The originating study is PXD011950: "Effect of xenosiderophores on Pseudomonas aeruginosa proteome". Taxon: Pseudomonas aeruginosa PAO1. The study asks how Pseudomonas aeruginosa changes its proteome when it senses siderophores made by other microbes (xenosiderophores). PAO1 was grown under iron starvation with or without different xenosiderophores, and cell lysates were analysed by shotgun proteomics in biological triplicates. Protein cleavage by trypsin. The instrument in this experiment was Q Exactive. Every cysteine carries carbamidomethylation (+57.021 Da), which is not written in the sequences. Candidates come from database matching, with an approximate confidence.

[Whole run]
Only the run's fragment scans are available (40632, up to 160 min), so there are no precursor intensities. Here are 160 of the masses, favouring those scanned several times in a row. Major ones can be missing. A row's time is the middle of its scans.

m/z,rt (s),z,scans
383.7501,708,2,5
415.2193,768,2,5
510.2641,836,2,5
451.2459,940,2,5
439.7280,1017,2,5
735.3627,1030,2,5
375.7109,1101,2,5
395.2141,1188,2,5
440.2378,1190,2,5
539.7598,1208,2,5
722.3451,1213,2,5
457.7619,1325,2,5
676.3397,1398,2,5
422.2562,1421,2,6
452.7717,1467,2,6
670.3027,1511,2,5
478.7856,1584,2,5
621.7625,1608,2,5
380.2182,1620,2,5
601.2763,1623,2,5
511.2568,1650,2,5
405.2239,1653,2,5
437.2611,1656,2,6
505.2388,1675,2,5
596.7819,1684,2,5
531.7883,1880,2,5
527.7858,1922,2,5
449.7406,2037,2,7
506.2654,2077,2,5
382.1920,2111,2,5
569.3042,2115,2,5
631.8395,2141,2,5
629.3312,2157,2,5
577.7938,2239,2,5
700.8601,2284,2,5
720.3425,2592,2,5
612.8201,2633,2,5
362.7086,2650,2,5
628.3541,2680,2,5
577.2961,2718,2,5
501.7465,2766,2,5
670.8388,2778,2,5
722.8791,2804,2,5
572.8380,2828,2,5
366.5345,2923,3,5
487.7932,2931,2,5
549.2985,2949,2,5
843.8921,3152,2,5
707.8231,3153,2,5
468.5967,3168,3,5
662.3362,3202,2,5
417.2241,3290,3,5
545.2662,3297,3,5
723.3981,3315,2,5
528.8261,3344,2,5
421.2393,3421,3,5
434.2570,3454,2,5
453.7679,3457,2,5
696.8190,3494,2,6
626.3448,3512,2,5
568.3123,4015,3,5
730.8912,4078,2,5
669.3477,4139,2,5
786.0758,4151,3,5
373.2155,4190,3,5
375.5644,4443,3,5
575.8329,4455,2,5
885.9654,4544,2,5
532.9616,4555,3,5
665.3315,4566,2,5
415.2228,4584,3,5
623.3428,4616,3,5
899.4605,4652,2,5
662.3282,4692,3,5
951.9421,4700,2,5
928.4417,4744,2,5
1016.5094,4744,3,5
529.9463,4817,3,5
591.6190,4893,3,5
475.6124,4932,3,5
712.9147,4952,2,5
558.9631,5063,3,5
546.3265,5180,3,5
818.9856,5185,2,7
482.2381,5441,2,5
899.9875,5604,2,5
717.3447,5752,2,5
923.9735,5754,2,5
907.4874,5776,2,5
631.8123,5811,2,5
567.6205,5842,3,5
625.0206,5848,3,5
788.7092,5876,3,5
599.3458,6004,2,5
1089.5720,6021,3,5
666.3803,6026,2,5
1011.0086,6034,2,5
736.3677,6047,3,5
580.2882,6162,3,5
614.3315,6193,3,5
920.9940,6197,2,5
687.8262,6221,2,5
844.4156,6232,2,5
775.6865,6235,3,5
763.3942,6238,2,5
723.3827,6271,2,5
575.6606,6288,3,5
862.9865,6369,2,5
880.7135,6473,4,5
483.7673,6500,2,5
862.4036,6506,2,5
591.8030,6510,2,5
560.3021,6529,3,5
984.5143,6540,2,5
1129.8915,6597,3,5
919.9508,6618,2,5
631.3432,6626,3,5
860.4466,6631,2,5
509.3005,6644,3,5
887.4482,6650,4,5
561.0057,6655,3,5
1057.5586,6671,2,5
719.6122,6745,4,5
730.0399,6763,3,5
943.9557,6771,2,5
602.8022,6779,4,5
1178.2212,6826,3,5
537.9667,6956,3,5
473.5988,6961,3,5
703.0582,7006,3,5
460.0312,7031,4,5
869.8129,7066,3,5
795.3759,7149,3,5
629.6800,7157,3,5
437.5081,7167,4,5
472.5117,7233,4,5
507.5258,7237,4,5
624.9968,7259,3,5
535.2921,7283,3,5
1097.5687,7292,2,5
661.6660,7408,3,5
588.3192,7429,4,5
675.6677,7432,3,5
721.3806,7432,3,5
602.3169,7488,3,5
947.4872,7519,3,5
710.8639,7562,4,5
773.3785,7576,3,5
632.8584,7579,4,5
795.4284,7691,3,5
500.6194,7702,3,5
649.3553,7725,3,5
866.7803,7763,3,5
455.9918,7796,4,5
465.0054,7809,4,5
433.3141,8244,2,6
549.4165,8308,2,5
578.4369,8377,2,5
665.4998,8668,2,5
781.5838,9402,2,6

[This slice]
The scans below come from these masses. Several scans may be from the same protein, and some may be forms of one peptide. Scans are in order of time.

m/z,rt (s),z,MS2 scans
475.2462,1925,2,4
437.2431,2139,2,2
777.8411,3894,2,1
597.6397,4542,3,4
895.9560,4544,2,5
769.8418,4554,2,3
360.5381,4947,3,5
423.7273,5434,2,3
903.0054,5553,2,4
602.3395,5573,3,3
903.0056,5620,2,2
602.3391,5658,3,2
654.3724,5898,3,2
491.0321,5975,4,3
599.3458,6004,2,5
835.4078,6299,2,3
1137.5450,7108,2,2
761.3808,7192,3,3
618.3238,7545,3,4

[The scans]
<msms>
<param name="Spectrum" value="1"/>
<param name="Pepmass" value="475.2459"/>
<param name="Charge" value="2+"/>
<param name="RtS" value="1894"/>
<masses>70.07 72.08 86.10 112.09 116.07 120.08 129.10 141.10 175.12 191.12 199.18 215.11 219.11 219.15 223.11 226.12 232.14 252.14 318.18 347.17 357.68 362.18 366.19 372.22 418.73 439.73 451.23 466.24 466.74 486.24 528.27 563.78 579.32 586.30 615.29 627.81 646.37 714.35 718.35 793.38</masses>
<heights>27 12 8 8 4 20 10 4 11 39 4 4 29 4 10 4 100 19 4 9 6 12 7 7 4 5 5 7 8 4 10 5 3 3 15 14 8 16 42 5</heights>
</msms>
Likeliest peptide: AFVERDGR
Conf.: very strong
Other possibilities: nothing close
Peak labels: {"232.14": "y2", "718.35": "b6", "191.12": "a2", "219.11": "b2", "120.08": "imm(F)", "252.14": "y4++", "714.35": "y6-NH3", "615.29": "y5-NH3", "72.08": "imm(V)", "175.12": "y1", "347.17": "y3", "112.09": "imm(R-NH3)", "466.74": "prec-NH3++", "466.24": "prec-H2O++", "366.19": "y6++", "357.68": "y6-NH3++", "439.73": "y7++", "486.24": "y4-NH3", "215.11": "y2-NH3", "318.18": "b3", "586.30": "b5-NH3"}

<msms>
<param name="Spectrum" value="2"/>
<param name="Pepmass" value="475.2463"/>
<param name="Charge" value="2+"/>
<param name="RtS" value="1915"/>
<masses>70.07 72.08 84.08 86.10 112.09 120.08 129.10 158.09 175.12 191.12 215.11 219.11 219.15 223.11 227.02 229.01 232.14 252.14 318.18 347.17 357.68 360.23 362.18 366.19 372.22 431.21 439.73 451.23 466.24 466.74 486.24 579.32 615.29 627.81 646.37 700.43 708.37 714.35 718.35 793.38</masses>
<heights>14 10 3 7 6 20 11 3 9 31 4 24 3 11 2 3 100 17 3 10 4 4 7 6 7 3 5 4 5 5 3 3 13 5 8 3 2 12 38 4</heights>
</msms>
The same precursor as scan 1 and at about the same time. Shared peaks include scan 1's b3, b6, y1, y2, y3, y4++, y6++ and y7++.
Likeliest peptide: AFVERDGR
Conf.: very strong
Other possibilities: nothing close
Peak labels: {"232.14": "y2", "718.35": "b6", "191.12": "a2", "219.11": "b2", "120.08": "imm(F)", "252.14": "y4++", "615.29": "y5-NH3", "714.35": "y6-NH3", "347.17": "y3", "72.08": "imm(V)", "175.12": "y1", "112.09": "imm(R-NH3)", "366.19": "y6++", "466.24": "prec-H2O++", "439.73": "y7++", "466.74": "prec-NH3++", "357.68": "y6-NH3++", "215.11": "y2-NH3", "158.09": "y1-NH3", "318.18": "b3", "486.24": "y4-NH3", "431.21": "y7-NH3++"}

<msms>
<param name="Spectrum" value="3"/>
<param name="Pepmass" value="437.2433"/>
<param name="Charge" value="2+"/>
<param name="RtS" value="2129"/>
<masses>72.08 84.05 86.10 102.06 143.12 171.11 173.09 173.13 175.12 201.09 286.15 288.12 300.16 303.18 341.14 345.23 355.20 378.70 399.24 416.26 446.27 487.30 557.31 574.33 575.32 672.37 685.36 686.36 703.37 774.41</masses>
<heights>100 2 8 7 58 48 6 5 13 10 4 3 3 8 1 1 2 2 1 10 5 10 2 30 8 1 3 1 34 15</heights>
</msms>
Likeliest peptide: VAESALQR
Conf.: very strong
Other possibilities: nothing close
Peak labels: {"72.08": "imm(V)", "143.12": "a2", "171.11": "b2", "703.37": "y6", "574.33": "y5", "774.41": "y7", "175.12": "y1", "416.26": "y3", "201.09": "int AE", "487.30": "y4", "86.10": "imm(L/I)", "303.18": "y2", "102.06": "imm(E)", "173.09": "int AE-CO", "286.15": "y2-NH3", "685.36": "y6-H2O", "300.16": "b3", "288.12": "int AES", "557.31": "y5-NH3", "84.05": "imm(E-H2O)", "378.70": "y7-H2O++", "399.24": "y3-NH3"}

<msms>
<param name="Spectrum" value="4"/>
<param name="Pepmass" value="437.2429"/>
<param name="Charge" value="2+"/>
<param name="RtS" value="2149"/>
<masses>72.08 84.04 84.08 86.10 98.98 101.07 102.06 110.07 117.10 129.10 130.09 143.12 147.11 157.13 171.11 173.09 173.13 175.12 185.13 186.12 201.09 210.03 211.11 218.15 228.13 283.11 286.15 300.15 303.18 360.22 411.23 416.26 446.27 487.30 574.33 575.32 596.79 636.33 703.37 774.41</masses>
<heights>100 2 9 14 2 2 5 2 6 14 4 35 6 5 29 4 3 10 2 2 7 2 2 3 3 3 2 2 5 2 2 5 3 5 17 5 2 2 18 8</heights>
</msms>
Same precursor as scan 3 and at about the same time. Recurring here: that scan's b3, y1, y2, y3, y4, y5, y6 and y7.
Likeliest peptide: VAESALQR
Conf.: very strong
Other possibilities: nothing close
Peak labels: {"72.08": "imm(V)", "143.12": "a2", "171.11": "b2", "703.37": "y6", "574.33": "y5", "86.10": "imm(L/I)", "175.12": "y1", "774.41": "y7", "201.09": "int AE", "416.26": "y3", "157.13": "int AL-CO", "303.18": "y2", "487.30": "y4", "102.06": "imm(E)", "173.09": "int AE-CO", "84.04": "imm(E-H2O)", "300.15": "b3", "185.13": "int AL", "286.15": "y2-NH3", "101.07": "imm(Q)"}

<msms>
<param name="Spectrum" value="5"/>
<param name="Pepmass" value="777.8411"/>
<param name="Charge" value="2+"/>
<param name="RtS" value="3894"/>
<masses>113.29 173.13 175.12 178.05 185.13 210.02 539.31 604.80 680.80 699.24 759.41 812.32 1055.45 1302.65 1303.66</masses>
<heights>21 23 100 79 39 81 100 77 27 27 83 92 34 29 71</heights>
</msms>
Likeliest peptide: IAEGEGSVLM[Oxidation]CCGR
Conf.: strong
Other possibilities: nothing close
Peak labels: {"175.12": "y1", "812.32": "y6", "185.13": "b2", "1055.45": "y9", "699.24": "y5"}

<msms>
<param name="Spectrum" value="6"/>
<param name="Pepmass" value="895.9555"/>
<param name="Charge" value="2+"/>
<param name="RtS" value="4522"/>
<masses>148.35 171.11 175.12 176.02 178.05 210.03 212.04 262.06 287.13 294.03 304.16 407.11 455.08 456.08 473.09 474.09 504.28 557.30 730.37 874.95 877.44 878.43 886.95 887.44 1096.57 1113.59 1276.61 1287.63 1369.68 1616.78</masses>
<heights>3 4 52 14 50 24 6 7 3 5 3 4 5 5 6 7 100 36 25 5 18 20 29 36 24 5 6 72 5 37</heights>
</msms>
Likeliest peptide: VAFSGSEPIRQDSLER
Conf.: strong
Other possibilities: nothing close
Peak labels: {"504.28": "y4", "1287.63": "b12", "175.12": "y1", "1616.78": "b15", "557.30": "y9++", "887.44": "prec-NH3++", "886.95": "prec-H2O++", "1096.57": "y9-NH3", "1113.59": "y9", "171.11": "b2", "304.16": "y2", "287.13": "y2-NH3"}

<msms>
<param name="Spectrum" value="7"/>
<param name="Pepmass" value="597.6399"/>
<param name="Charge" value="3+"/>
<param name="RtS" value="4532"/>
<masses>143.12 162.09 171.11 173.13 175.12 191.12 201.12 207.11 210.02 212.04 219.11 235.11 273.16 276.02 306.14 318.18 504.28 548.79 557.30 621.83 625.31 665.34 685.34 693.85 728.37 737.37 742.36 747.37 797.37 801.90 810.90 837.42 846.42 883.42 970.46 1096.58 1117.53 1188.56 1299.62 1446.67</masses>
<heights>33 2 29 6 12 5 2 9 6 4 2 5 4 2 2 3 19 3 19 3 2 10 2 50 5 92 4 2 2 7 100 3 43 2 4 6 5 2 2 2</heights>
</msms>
The same neutral mass as scan 6, at another charge and at about the same time. The peaks in common include scan 6's b2, y1, y4 and y9++.
Likeliest peptide: VAFSGSEPIRQDSLER
Conf.: very strong
Other possibilities: nothing close
Peak labels: {"810.90": "y14++", "737.37": "y13++", "693.85": "y12++", "846.42": "y15++", "143.12": "a2", "171.11": "b2", "557.30": "y9++", "504.28": "y4", "175.12": "y1", "665.34": "y11++", "207.11": "int FS-CO", "801.90": "y14-H2O++", "173.13": "int SL-CO", "1096.58": "y9-NH3", "728.37": "y13-H2O++", "235.11": "int FS", "191.12": "int AF-CO", "837.42": "y15-H2O++", "318.18": "b3", "548.79": "y9-NH3++", "621.83": "y10++", "685.34": "y12-NH3++", "219.11": "int AF", "201.12": "int SL", "747.37": "y6", "306.14": "int AFS"}

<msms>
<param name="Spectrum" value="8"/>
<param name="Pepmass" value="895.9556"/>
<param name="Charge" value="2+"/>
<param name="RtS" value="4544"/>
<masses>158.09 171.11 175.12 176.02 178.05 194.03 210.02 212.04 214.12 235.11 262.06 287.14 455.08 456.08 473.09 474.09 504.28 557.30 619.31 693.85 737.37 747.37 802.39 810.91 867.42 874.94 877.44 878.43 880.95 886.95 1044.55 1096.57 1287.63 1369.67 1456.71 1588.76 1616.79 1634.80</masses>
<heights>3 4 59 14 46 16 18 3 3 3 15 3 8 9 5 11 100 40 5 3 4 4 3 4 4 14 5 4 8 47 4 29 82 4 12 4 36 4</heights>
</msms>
The same precursor as scan 6 and at about the same time. The peaks in common include that scan's b2, b12, b15, y1, y4 and y9++.
Likeliest peptide: VAFSGSEPIRQDSLER
Conf.: very strong
Other possibilities: nothing close
Peak labels: {"504.28": "y4", "1287.63": "b12", "175.12": "y1", "886.95": "prec-H2O++", "557.30": "y9++", "1616.79": "b15", "1096.57": "y9-NH3", "1456.71": "y13-NH3", "619.31": "y5", "810.91": "y14++", "737.37": "y13++", "1369.67": "y12-NH3", "171.11": "b2", "1044.55": "b10", "747.37": "y6", "693.85": "y12++", "802.39": "y14-NH3++", "287.14": "y2-NH3", "235.11": "int FS", "158.09": "y1-NH3"}

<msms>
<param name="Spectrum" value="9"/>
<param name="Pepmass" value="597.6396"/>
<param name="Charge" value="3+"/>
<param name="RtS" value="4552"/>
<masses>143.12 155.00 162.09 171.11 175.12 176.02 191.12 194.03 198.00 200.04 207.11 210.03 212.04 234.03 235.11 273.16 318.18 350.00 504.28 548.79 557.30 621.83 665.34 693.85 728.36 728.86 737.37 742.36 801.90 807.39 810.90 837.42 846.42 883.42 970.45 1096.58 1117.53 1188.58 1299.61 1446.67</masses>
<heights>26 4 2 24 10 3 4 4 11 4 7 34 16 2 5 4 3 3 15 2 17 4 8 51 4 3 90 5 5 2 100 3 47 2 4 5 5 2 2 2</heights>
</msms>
Same neutral mass as scan 8, in a different charge state and at about the same time. The peaks in common include scan 8's b2, y1, y4, y9++, y12++, y13++ and y14++.
Likeliest peptide: VAFSGSEPIRQDSLER
Conf.: very strong
Other possibilities: nothing close
Peak labels: {"810.90": "y14++", "737.37": "y13++", "693.85": "y12++", "846.42": "y15++", "143.12": "a2", "171.11": "b2", "557.30": "y9++", "504.28": "y4", "175.12": "y1", "665.34": "y11++", "207.11": "int FS-CO", "801.90": "y14-H2O++", "1096.58": "y9-NH3", "235.11": "int FS", "728.36": "y13-H2O++", "621.83": "y10++", "318.18": "b3", "728.86": "y13-NH3++", "837.42": "y15-H2O++", "548.79": "y9-NH3++"}

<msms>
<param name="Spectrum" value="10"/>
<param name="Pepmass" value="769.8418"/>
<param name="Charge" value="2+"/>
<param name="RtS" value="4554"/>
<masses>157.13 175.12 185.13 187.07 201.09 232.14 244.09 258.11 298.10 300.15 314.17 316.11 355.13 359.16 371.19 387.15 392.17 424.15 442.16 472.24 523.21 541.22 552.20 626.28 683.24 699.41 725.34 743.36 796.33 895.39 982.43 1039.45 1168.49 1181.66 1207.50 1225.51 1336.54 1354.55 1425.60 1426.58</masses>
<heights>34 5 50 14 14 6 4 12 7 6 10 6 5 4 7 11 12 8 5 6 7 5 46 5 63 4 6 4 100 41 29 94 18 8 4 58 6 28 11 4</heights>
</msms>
Relative to scan 5, this peptide measures about 16.00 Da lighter. Shared peaks include scan 5's b2 and y1. Moved by the same mass: scan 5's y5 to 683.24, y6 to 796.33, y9 to 1039.45.
Likeliest peptide: IAEGEGSVLMCCGR
Conf.: very strong
Other possibilities: nothing close
Peak labels: {"796.33": "y6", "1039.45": "y9", "683.24": "y5", "1225.51": "y11", "185.13": "b2", "552.20": "y4", "895.39": "y7", "157.13": "a2", "982.43": "y8", "1354.55": "y12", "1168.49": "y10", "187.07": "int EG", "201.09": "int AE", "392.17": "y3", "258.11": "int AEG", "387.15": "int AEGE", "1425.60": "y13", "314.17": "b3", "298.10": "int EGE-H2O", "371.19": "b4", "725.34": "b8-H2O", "232.14": "y2", "1336.54": "y12-H2O", "316.11": "int EGE", "626.28": "b7-H2O", "175.12": "y1", "743.36": "b8", "1207.50": "y11-H2O", "244.09": "int GEG"}

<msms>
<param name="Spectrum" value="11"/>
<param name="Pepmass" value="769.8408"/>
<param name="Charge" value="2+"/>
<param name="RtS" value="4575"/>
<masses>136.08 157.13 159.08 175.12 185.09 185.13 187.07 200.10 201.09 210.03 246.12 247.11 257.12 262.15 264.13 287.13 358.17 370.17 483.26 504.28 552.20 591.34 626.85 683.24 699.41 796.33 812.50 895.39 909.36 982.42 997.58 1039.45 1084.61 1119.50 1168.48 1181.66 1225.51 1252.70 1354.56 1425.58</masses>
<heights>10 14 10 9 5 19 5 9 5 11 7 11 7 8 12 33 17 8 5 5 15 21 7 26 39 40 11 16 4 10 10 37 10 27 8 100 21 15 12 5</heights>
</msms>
The same precursor as scan 10 and at about the same time. Shared peaks include scan 10's y6, y7, y8, y9, y10, y11, y12 and y13.
Likeliest peptide: IAEGEGSVLMCCGR
Conf.: very strong
Other possibilities: nothing close
Peak labels: {"796.33": "y6", "1039.45": "y9", "683.24": "y5", "1225.51": "y11", "185.13": "b2", "895.39": "y7", "552.20": "y4", "157.13": "a2", "1354.56": "y12", "982.42": "y8", "175.12": "y1", "1168.48": "y10", "1425.58": "y13"}
Probably co-isolated: SAQAPSGQLPVQISR (2+), giving b2 159.08, y2 262.15, b3 287.13, b4 358.17, y6 699.41, y7 812.50, y9 997.58, y10 1084.61, y11 1181.66, y12 1252.70

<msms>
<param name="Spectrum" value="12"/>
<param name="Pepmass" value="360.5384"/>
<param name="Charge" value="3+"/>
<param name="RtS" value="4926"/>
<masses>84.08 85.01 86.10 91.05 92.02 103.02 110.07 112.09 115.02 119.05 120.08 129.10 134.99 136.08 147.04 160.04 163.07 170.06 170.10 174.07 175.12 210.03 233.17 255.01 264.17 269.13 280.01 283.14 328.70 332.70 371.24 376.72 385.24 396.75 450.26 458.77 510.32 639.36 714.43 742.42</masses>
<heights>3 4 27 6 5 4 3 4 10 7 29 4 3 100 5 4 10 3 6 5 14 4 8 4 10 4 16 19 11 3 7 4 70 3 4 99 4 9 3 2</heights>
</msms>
Likeliest peptide: YFLERPVR
Conf.: very strong
Other possibilities: nothing close
Peak labels: {"136.08": "imm(Y)", "458.77": "y7++", "385.24": "y6++", "120.08": "imm(F)", "86.10": "imm(L/I)", "283.14": "a2", "175.12": "y1", "328.70": "y5++", "264.17": "y4++", "639.36": "y5-NH3", "371.24": "y3", "510.32": "y4-NH3", "450.26": "y7-NH3++", "112.09": "imm(R-NH3)", "376.72": "y6-NH3++"}

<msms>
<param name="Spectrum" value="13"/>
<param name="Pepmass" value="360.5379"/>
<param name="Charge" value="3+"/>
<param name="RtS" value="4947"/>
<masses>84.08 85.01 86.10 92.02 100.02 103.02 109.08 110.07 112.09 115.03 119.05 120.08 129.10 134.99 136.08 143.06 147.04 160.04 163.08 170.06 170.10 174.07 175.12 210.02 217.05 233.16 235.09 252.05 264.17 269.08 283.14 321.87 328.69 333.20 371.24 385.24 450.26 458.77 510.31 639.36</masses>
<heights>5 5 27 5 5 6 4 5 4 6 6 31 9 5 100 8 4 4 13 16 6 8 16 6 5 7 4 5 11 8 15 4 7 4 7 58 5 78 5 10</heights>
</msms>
Same precursor as scan 12 and at about the same time. Recurring here: scan 12's y1, y3, y4++, y5++, y6++ and y7++.
Likeliest peptide: YFLERPVR
Conf.: very strong
Other possibilities: nothing close
Peak labels: {"136.08": "imm(Y)", "458.77": "y7++", "385.24": "y6++", "120.08": "imm(F)", "86.10": "imm(L/I)", "175.12": "y1", "283.14": "a2", "264.17": "y4++", "639.36": "y5-NH3", "328.69": "y5++", "371.24": "y3", "450.26": "y7-NH3++", "510.31": "y4-NH3", "112.09": "imm(R-NH3)"}

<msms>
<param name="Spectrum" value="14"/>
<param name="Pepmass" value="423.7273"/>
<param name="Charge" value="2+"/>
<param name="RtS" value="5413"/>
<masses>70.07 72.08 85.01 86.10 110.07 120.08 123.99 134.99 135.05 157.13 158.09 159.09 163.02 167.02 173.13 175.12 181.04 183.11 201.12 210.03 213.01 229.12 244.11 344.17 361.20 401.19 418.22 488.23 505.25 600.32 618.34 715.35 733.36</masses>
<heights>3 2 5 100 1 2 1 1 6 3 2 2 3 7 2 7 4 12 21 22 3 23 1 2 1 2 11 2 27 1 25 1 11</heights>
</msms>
Likeliest peptide: LDLSGWR
Conf.: very strong
Other possibilities: nothing close
Peak labels: {"86.10": "imm(L/I)", "505.25": "y4", "618.34": "y5", "229.12": "b2", "201.12": "a2", "733.36": "y6", "418.22": "y3", "175.12": "y1", "159.09": "imm(W)", "344.17": "y2-NH3", "401.19": "y3-NH3", "158.09": "y1-NH3", "488.23": "y4-NH3", "715.35": "y6-H2O", "361.20": "y2", "244.11": "int GW", "600.32": "y5-H2O"}

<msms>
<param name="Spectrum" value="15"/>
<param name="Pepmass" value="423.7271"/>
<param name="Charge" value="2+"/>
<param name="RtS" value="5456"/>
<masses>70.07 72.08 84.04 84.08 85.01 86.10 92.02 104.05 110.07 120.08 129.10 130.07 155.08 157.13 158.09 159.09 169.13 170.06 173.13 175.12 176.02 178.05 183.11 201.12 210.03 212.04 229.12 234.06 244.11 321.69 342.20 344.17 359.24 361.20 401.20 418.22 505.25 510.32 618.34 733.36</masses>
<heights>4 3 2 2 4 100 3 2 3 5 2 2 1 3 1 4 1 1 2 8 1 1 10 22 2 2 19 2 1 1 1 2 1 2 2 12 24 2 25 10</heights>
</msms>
Same precursor as scan 14. Shared peaks include that scan's b2, y1, y2, y3, y4, y5 and y6.
Likeliest peptide: LDLSGWR
Conf.: very strong
Other possibilities: nothing close
Peak labels: {"86.10": "imm(L/I)", "618.34": "y5", "505.25": "y4", "201.12": "a2", "229.12": "b2", "418.22": "y3", "733.36": "y6", "175.12": "y1", "159.09": "imm(W)", "344.17": "y2-NH3", "401.20": "y3-NH3", "361.20": "y2", "244.11": "int GW", "342.20": "b3", "158.09": "y1-NH3"}

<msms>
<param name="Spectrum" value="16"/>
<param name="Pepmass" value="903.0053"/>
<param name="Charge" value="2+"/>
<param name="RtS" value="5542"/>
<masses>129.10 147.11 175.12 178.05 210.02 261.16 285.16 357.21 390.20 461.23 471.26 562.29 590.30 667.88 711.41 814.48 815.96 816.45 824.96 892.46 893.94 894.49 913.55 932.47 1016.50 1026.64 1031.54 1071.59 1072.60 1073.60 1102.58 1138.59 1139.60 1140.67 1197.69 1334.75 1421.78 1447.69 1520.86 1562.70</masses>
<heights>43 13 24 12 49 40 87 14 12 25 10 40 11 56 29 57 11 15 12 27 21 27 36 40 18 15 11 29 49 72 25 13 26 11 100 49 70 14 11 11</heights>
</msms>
Likeliest peptide: GVQVSHGNLVANEVLIR
Conf.: very strong
Other possibilities: nothing close
Peak labels: {"1197.69": "y11", "285.16": "b3", "1421.78": "y13", "814.48": "y7", "667.88": "y12++", "1334.75": "y12", "129.10": "a2", "913.55": "y8", "711.41": "y13++", "892.46": "b9", "894.49": "prec-NH3++", "175.12": "y1", "1026.64": "y9", "816.45": "y15-NH3++", "824.96": "y15++", "390.20": "b8++", "1520.86": "y14", "815.96": "b16++", "1140.67": "y10", "590.30": "b6-H2O", "471.26": "b5"}

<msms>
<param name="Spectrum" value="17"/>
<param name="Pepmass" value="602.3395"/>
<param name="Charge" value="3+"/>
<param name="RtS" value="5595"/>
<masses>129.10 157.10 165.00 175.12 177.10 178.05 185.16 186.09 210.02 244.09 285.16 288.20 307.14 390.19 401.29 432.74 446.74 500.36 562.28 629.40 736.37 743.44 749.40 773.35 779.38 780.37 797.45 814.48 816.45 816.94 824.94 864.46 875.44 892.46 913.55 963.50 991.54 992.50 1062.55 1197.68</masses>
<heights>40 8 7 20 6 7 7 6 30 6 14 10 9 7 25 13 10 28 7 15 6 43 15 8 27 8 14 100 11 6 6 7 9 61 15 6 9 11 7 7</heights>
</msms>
Same neutral mass as scan 16, in a different charge state. Recurring here: that scan's b3, b8++, b9, y1, y7 and y8.
Likeliest peptide: GVQVSHGNLVANEVLIR
Conf.: very strong
Other possibilities: nothing close
Peak labels: {"814.48": "y7", "892.46": "b9", "743.44": "y6", "129.10": "a2", "500.36": "y4", "779.38": "b8", "401.29": "y3", "175.12": "y1", "629.40": "y5", "913.55": "y8", "797.45": "y7-NH3", "285.16": "b3", "816.45": "y15-NH3++", "288.20": "y2", "446.74": "b9++", "875.44": "b9-NH3", "991.54": "b10", "157.10": "b2", "390.19": "b8++", "186.09": "int AN", "244.09": "int NE"}

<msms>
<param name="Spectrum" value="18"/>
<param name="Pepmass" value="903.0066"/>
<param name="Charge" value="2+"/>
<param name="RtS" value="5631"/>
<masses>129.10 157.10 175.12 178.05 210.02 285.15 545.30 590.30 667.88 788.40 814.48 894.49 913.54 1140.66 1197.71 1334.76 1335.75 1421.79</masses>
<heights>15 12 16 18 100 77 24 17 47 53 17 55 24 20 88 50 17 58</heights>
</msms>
Same neutral mass as scan 17, in a different charge state. Recurring here: scan 17's b2, b3, y1, y7 and y8.
Likeliest peptide: GVQVSHGNLVANEVLIR
Conf.: very strong
Other possibilities: nothing close
Peak labels: {"1197.71": "y11", "285.15": "b3", "1421.79": "y13", "894.49": "prec-NH3++", "1334.76": "y12", "667.88": "y12++", "913.54": "y8", "1140.66": "y10", "590.30": "b6-H2O", "814.48": "y7", "175.12": "y1", "129.10": "a2", "157.10": "b2"}

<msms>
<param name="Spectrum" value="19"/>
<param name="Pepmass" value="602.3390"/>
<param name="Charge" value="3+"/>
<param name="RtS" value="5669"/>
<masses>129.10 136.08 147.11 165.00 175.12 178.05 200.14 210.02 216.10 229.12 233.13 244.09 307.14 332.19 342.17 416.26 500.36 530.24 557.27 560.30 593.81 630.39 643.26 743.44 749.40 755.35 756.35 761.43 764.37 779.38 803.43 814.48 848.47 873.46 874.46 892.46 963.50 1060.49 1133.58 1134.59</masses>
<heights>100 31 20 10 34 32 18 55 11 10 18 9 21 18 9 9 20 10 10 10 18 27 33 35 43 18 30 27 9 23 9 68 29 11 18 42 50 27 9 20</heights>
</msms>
Same neutral mass as scan 16, at another charge, but 2 min later. Recurring here: that scan's b9, y1 and y7.
Likeliest peptide: GVQVSHGNLVANEVLIR
Conf.: strong
Other possibilities: nothing close
Peak labels: {"129.10": "a2", "814.48": "y7", "892.46": "b9", "743.44": "y6", "175.12": "y1", "779.38": "b8", "500.36": "y4"}

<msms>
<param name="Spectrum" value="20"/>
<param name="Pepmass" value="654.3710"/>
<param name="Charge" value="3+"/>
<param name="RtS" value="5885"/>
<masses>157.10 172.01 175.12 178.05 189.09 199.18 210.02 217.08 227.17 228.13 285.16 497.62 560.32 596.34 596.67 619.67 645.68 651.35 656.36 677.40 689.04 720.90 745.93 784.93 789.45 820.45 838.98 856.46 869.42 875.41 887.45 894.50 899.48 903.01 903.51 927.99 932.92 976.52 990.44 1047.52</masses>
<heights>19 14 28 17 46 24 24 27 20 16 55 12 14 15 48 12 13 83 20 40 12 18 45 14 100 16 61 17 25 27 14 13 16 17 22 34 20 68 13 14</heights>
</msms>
Relative to scan 18, this peptide measures about 156.09 Da heavier. Shared peaks include scan 18's b2, b3 and y1. Moved by the same mass, divided by the ion's charge: scan 18's y12++ to 745.93 (y13++ here).
Likeliest peptide: GVQVSHGNLVANEVLIRR
Conf.: strong
Other possibilities: nothing close
Peak labels: {"789.45": "y14++", "838.98": "y15++", "285.16": "b3", "745.93": "y13++", "677.40": "y12++", "175.12": "y1", "903.51": "y16++ 13C", "157.10": "b2", "903.01": "y16++", "894.50": "y16-NH3++"}

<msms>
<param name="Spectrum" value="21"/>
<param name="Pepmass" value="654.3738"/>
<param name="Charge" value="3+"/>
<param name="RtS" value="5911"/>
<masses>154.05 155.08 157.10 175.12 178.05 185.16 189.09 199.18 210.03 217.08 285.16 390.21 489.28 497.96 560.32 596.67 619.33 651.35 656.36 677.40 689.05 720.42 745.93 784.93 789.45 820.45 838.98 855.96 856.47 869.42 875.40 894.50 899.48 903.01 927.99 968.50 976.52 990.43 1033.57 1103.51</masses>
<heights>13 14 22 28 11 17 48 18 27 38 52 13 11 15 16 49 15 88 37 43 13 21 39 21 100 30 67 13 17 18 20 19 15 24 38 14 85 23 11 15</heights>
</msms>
The same precursor as scan 20 and at about the same time. The peaks in common include that scan's b2, b3, y1, y12++, y13++, y14++, y15++ and y16++.
Likeliest peptide: GVQVSHGNLVANEVLIRR
Conf.: strong
Other possibilities: nothing close
Peak labels: {"789.45": "y14++", "838.98": "y15++", "285.16": "b3", "677.40": "y12++", "745.93": "y13++", "175.12": "y1", "903.01": "y16++", "157.10": "b2", "894.50": "y16-NH3++"}
Probably co-isolated: SEEETKTAGGIVLPGSAAEKPNRGEVVAVGTGR (5+), giving b2 217.08, y4 390.21, y5 489.28, y6 560.32, b10 990.43

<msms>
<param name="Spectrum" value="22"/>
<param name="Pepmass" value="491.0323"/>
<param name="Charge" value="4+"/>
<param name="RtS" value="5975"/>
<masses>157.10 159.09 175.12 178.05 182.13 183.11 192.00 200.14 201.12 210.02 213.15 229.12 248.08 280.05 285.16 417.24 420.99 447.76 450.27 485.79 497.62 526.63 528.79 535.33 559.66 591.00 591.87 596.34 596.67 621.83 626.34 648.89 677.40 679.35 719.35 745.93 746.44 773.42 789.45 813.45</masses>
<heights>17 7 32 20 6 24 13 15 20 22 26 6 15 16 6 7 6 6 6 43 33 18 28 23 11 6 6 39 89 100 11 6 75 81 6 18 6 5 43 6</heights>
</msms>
The same neutral mass as scan 21, at another charge. Shared peaks include that scan's b2, b3, y1, y12++, y13++ and y14++.
Likeliest peptide: GVQVSHGNLVANEVLIRR
Conf.: very strong
Other possibilities: nothing close
Peak labels: {"677.40": "y12++", "789.45": "y14++", "485.79": "y8++", "596.34": "b17+++", "497.62": "y13+++", "175.12": "y1", "535.33": "y9++", "201.12": "int EV-CO", "745.93": "y13++", "526.63": "y14+++", "157.10": "b2", "559.66": "y15+++", "229.12": "int EV", "591.87": "y10++", "285.16": "b3", "450.27": "y7++", "648.89": "y11++"}

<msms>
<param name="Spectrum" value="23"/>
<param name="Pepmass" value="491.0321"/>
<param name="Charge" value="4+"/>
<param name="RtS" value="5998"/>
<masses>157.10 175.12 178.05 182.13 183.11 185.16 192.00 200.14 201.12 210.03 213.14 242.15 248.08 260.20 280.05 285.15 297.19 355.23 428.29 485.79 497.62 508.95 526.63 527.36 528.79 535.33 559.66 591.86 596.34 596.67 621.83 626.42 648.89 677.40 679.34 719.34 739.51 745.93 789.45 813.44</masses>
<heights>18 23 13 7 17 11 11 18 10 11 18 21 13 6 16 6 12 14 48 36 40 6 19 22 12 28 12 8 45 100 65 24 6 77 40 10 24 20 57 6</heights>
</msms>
The same neutral mass as scan 21, in a different charge state. The peaks in common include that scan's b2, b3, y1, y12++, y13++ and y14++.
Likeliest peptide: GVQVSHGNLVANEVLIRR
Conf.: very strong
Other possibilities: nothing close
Peak labels: {"677.40": "y12++", "789.45": "y14++", "596.34": "b17+++", "497.62": "y13+++", "485.79": "y8++", "535.33": "y9++", "175.12": "y1", "745.93": "y13++", "526.63": "y14+++", "157.10": "b2", "559.66": "y15+++", "591.86": "y10++", "285.15": "b3", "648.89": "y11++"}

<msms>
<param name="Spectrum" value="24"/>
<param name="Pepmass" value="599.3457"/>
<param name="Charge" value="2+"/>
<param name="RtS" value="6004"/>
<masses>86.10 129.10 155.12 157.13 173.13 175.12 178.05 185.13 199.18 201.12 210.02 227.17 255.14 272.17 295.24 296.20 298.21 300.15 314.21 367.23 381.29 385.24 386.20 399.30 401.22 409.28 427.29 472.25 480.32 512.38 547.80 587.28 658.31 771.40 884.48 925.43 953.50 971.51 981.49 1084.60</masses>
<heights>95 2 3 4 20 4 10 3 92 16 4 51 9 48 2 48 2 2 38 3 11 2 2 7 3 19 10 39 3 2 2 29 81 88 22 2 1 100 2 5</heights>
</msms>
Likeliest peptide: LLSIIADAEPR
Conf.: very strong
Other possibilities: nothing close
Peak labels: {"971.51": "y9", "86.10": "imm(L/I)", "199.18": "a2", "771.40": "y7", "658.31": "y6", "227.17": "b2", "272.17": "y2", "296.20": "b3-H2O", "472.25": "y4", "314.21": "b3", "587.28": "y5", "884.48": "y8", "173.13": "int LS-CO", "409.28": "b4-H2O", "201.12": "int LS", "427.29": "b4", "255.14": "y2-NH3", "399.30": "a4", "1084.60": "y10", "175.12": "y1", "157.13": "int IA-CO", "185.13": "int IA", "401.22": "y3", "386.20": "y7++", "385.24": "int SIIA", "300.15": "int IAD", "298.21": "int IIA", "953.50": "y9-H2O"}

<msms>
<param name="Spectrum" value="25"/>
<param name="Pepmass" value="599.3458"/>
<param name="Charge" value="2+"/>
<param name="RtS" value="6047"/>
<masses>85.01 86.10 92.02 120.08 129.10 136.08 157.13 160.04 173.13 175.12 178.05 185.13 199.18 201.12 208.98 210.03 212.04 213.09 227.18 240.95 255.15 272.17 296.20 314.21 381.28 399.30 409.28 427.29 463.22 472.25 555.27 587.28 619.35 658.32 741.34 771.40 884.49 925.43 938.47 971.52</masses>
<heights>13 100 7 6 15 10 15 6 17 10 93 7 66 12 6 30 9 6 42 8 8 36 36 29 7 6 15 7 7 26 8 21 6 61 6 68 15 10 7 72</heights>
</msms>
The same precursor as scan 24. Recurring here: that scan's y1, y2, y4, y5, y6, y7, y8 and y9.
Likeliest peptide: LLSIIADAEPR
Conf.: very strong
Other possibilities: nothing close
Peak labels: {"86.10": "imm(L/I)", "971.52": "y9", "771.40": "y7", "199.18": "a2", "658.32": "y6", "227.18": "b2", "296.20": "b3-H2O", "272.17": "y2", "314.21": "b3", "472.25": "y4", "587.28": "y5", "173.13": "int LS-CO", "884.49": "y8", "409.28": "b4-H2O", "157.13": "int IA-CO", "201.12": "int LS", "175.12": "y1", "255.15": "y2-NH3", "427.29": "b4", "185.13": "int IA", "399.30": "a4"}

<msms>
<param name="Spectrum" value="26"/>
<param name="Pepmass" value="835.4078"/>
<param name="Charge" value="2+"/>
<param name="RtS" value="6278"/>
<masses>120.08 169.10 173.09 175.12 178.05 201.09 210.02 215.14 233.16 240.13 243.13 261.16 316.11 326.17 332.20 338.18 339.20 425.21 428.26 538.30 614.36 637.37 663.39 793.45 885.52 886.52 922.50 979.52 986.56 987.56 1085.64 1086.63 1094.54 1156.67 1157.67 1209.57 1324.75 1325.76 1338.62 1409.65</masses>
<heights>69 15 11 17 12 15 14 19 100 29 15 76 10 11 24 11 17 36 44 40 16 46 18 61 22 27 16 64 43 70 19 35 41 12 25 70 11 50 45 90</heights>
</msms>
Likeliest peptide: FLAEDDGEGVVLSYR
Conf.: very strong
Other possibilities: nothing close
Peak labels: {"233.16": "a2", "1409.65": "y13", "261.16": "b2", "1209.57": "y11", "120.08": "imm(F)", "979.52": "y9", "793.45": "y7", "637.37": "y5", "1338.62": "y12", "1094.54": "y10", "538.30": "y4", "425.21": "y3", "332.20": "b3", "175.12": "y1", "922.50": "y8", "201.09": "int AE", "173.09": "int AE-CO", "338.18": "y2", "316.11": "int AED"}
Probably co-isolated: ELTPAAVTGTLSVPVGR (2+), giving b2 243.13, y4 428.26, y6 614.36, y9 885.52, y10 986.56, y12 1156.67, y14 1324.75

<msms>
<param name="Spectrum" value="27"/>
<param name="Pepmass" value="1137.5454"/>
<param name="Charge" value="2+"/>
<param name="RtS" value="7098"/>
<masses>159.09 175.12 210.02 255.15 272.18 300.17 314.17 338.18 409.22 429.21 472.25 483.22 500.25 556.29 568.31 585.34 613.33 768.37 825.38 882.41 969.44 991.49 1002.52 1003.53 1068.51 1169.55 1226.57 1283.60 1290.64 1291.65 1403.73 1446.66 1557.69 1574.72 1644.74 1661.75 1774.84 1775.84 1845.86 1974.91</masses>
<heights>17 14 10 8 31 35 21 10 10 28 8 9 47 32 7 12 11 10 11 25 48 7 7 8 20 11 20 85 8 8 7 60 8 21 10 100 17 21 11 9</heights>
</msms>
Likeliest peptide: WLEAISQYGGTVSGGPDFAYR
Conf.: very strong
Other possibilities: nothing close
Peak labels: {"1661.75": "y16", "1283.60": "y13", "1446.66": "y14", "969.44": "y9", "500.25": "b4", "300.17": "b2", "556.29": "y4", "272.18": "a2", "429.21": "b3", "882.41": "y8", "1574.72": "y15", "1775.84": "y17 13C", "314.17": "int LEA", "1068.51": "y10", "1226.57": "y12", "1774.84": "y17", "159.09": "imm(W)", "175.12": "y1", "585.34": "a5", "1845.86": "y18", "613.33": "b5", "1169.55": "y11", "825.38": "y7", "338.18": "y2", "409.22": "y3", "1644.74": "y16-NH3", "768.37": "y6", "1974.91": "y19", "1557.69": "y15-NH3", "472.25": "a4", "991.49": "b8"}

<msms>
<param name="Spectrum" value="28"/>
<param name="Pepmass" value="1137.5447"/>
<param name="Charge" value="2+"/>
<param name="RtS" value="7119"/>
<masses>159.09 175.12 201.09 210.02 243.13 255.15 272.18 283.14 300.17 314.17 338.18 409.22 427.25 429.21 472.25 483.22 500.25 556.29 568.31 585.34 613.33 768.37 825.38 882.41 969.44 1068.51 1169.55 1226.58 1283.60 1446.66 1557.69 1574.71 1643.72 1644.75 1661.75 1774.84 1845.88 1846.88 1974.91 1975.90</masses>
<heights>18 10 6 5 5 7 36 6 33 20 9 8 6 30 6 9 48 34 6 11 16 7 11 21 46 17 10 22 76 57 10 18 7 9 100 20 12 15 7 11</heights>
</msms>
Same precursor as scan 27 and at about the same time. Shared peaks include scan 27's y12, y13, y14, y15, y16, y17, y18 and y19.
Likeliest peptide: WLEAISQYGGTVSGGPDFAYR
Conf.: very strong
Other possibilities: nothing close
Peak labels: {"1661.75": "y16", "1283.60": "y13", "1446.66": "y14", "500.25": "b4", "969.44": "y9", "272.18": "a2", "556.29": "y4", "300.17": "b2", "429.21": "b3", "1226.58": "y12", "882.41": "y8", "1774.84": "y17", "314.17": "int LEA", "159.09": "imm(W)", "1574.71": "y15", "1068.51": "y10", "613.33": "b5", "1846.88": "y18 13C", "1845.88": "y18", "585.34": "a5", "1975.90": "y19 13C", "825.38": "y7", "175.12": "y1", "1557.69": "y15-NH3", "1169.55": "y11", "338.18": "y2", "409.22": "y3", "1974.91": "y19", "768.37": "y6", "472.25": "a4", "201.09": "int EA", "427.25": "int LEAI", "243.13": "int LE"}

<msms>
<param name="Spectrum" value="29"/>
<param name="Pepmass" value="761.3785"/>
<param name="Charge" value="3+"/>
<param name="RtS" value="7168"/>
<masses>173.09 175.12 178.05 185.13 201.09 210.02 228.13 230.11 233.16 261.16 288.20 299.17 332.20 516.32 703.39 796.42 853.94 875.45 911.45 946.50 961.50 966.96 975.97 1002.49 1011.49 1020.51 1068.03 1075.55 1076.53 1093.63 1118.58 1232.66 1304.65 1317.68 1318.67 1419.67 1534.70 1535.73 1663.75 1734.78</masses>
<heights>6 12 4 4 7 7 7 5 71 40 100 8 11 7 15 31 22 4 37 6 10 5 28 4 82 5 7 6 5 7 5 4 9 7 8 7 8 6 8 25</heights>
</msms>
Against scan 26, this peptide measures about 612.31 Da heavier. Recurring here: scan 26's b2, b3 and y1.
Likeliest peptide: FLAEDDGEGVVLSYRDLDLR
Conf.: very strong
Other possibilities: nothing close
Peak labels: {"288.20": "y2", "1011.49": "y18++", "233.16": "a2", "261.16": "b2", "911.45": "y16++", "796.42": "y14++", "975.97": "y17++", "853.94": "y15++", "703.39": "y12++", "175.12": "y1", "332.20": "b3", "201.09": "int AE", "1068.03": "y19++", "516.32": "y4", "173.09": "int AE-CO", "966.96": "y17-H2O++", "1020.51": "y8-NH3", "185.13": "int LA", "1232.66": "y10-NH3", "1002.49": "y18-H2O++"}

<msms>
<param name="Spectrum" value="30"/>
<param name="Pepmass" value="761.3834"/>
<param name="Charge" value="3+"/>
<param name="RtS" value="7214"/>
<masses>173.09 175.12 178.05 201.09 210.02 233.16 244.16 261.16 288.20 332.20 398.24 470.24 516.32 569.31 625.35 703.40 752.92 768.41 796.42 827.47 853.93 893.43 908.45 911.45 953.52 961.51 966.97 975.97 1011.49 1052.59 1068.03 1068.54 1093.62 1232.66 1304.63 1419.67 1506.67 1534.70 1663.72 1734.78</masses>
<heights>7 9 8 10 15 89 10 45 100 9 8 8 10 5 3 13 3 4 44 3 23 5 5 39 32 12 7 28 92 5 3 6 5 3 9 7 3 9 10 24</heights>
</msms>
The same precursor as scan 29. The peaks in common include that scan's y4, y12++, y14++, y15++, y16++, y17++, y18++ and y19++.
Likeliest peptide: FLAEDDGEGVVLSYRDLDLR
Conf.: very strong
Other possibilities: nothing close
Peak labels: {"288.20": "y2", "1011.49": "y18++", "233.16": "a2", "261.16": "b2", "796.42": "y14++", "911.45": "y16++", "975.97": "y17++", "853.93": "y15++", "703.40": "y12++", "201.09": "int AE", "516.32": "y4", "175.12": "y1", "332.20": "b3", "173.09": "int AE-CO", "966.97": "y17-H2O++", "1068.54": "y19++ 13C", "1068.03": "y19++", "1232.66": "y10-NH3", "625.35": "y10++"}

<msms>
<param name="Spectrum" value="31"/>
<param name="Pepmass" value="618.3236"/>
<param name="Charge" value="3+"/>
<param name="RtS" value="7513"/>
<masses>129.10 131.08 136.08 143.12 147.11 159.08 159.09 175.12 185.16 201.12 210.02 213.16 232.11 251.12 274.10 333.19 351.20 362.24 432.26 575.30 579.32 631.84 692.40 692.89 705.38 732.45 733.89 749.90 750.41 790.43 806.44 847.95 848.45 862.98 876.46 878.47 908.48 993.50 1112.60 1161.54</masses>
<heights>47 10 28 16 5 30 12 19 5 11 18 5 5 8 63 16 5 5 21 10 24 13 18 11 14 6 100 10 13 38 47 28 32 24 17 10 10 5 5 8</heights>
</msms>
Likeliest peptide: TGDLGFLRDGELFVTGR
Conf.: very strong
Other possibilities: nothing close
Peak labels: {"733.89": "y13++", "274.10": "b3", "790.43": "y14++", "848.45": "y15++ 13C", "159.08": "b2", "847.95": "y15++", "579.32": "y5", "432.26": "y4", "175.12": "y1", "692.40": "y6", "876.46": "y16++", "333.19": "y3", "705.38": "y12++", "631.84": "y11++", "201.12": "int VT", "575.30": "y10++", "878.47": "y8", "131.08": "a2", "1161.54": "b11", "993.50": "y9"}

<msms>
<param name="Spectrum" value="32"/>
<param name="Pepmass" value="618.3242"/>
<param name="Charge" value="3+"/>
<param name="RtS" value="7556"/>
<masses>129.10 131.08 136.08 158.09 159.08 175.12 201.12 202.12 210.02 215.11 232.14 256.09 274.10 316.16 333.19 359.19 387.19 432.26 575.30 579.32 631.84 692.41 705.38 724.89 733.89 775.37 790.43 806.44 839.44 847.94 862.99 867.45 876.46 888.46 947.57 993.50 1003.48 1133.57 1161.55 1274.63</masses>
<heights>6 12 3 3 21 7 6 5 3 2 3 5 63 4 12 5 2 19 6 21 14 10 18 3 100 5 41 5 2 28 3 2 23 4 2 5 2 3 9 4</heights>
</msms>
Same precursor as scan 31. Shared peaks include that scan's y9, y10++, y11++, y12++, y13++, y14++, y15++ and y16++.
Likeliest peptide: TGDLGFLRDGELFVTGR
Conf.: very strong
Other possibilities: nothing close
Peak labels: {"733.89": "y13++", "274.10": "b3", "790.43": "y14++", "847.94": "y15++", "876.46": "y16++", "159.08": "b2", "579.32": "y5", "432.26": "y4", "705.38": "y12++", "631.84": "y11++", "333.19": "y3", "131.08": "a2", "692.41": "y6", "1161.55": "b11", "175.12": "y1", "201.12": "int VT", "575.30": "y10++", "993.50": "y9", "256.09": "b3-H2O", "359.19": "a4", "316.16": "y3-NH3", "1274.63": "b12", "724.89": "y13-H2O++", "158.09": "y1-NH3", "232.14": "y2", "387.19": "b4", "867.45": "y16-H2O++", "215.11": "y2-NH3"}

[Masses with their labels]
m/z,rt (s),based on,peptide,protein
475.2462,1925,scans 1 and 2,AFVERDGR,pvdL
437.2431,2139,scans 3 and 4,VAESALQR,pvdL
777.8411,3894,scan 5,IAEGEGSVLM[Oxidation]CCGR,pvdL
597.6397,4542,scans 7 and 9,VAFSGSEPIRQDSLER,pvdL
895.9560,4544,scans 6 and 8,VAFSGSEPIRQDSLER,pvdL
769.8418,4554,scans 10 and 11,IAEGEGSVLMCCGR,pvdL
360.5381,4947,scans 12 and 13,YFLERPVR,pvdL
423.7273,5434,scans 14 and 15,LDLSGWR,pvdL
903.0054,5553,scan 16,GVQVSHGNLVANEVLIR,pvdL
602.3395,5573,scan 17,GVQVSHGNLVANEVLIR,pvdL
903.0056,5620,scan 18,GVQVSHGNLVANEVLIR,pvdL
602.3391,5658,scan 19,GVQVSHGNLVANEVLIR,pvdL
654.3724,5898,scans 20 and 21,GVQVSHGNLVANEVLIRR,pvdL
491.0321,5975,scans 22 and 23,GVQVSHGNLVANEVLIRR,pvdL
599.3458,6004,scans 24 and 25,LLSIIADAEPR,pvdL
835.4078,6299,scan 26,FLAEDDGEGVVLSYR,pvdL
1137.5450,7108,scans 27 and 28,WLEAISQYGGTVSGGPDFAYR,pvdL
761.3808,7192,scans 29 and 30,FLAEDDGEGVVLSYRDLDLR,pvdL
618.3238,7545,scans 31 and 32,TGDLGFLRDGELFVTGR,pvdL

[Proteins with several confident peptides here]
- Scans 1, 2, 3, 4, 5, 6, 7, 8, 9, 10, 11, 12, 13, 14, 15, 16, 17, 18, 19, 20, 21, 22, 23, 24, 25, 26, 27, 28, 29, 30, 31 and 32: 13 peptides of PvdL (pvdL, Q9I157). These scans cover residues 30-49, 108-118, 184-201, 244-272, 278-308, 360-373, 420-427 and 432-448 of its 4342 residues.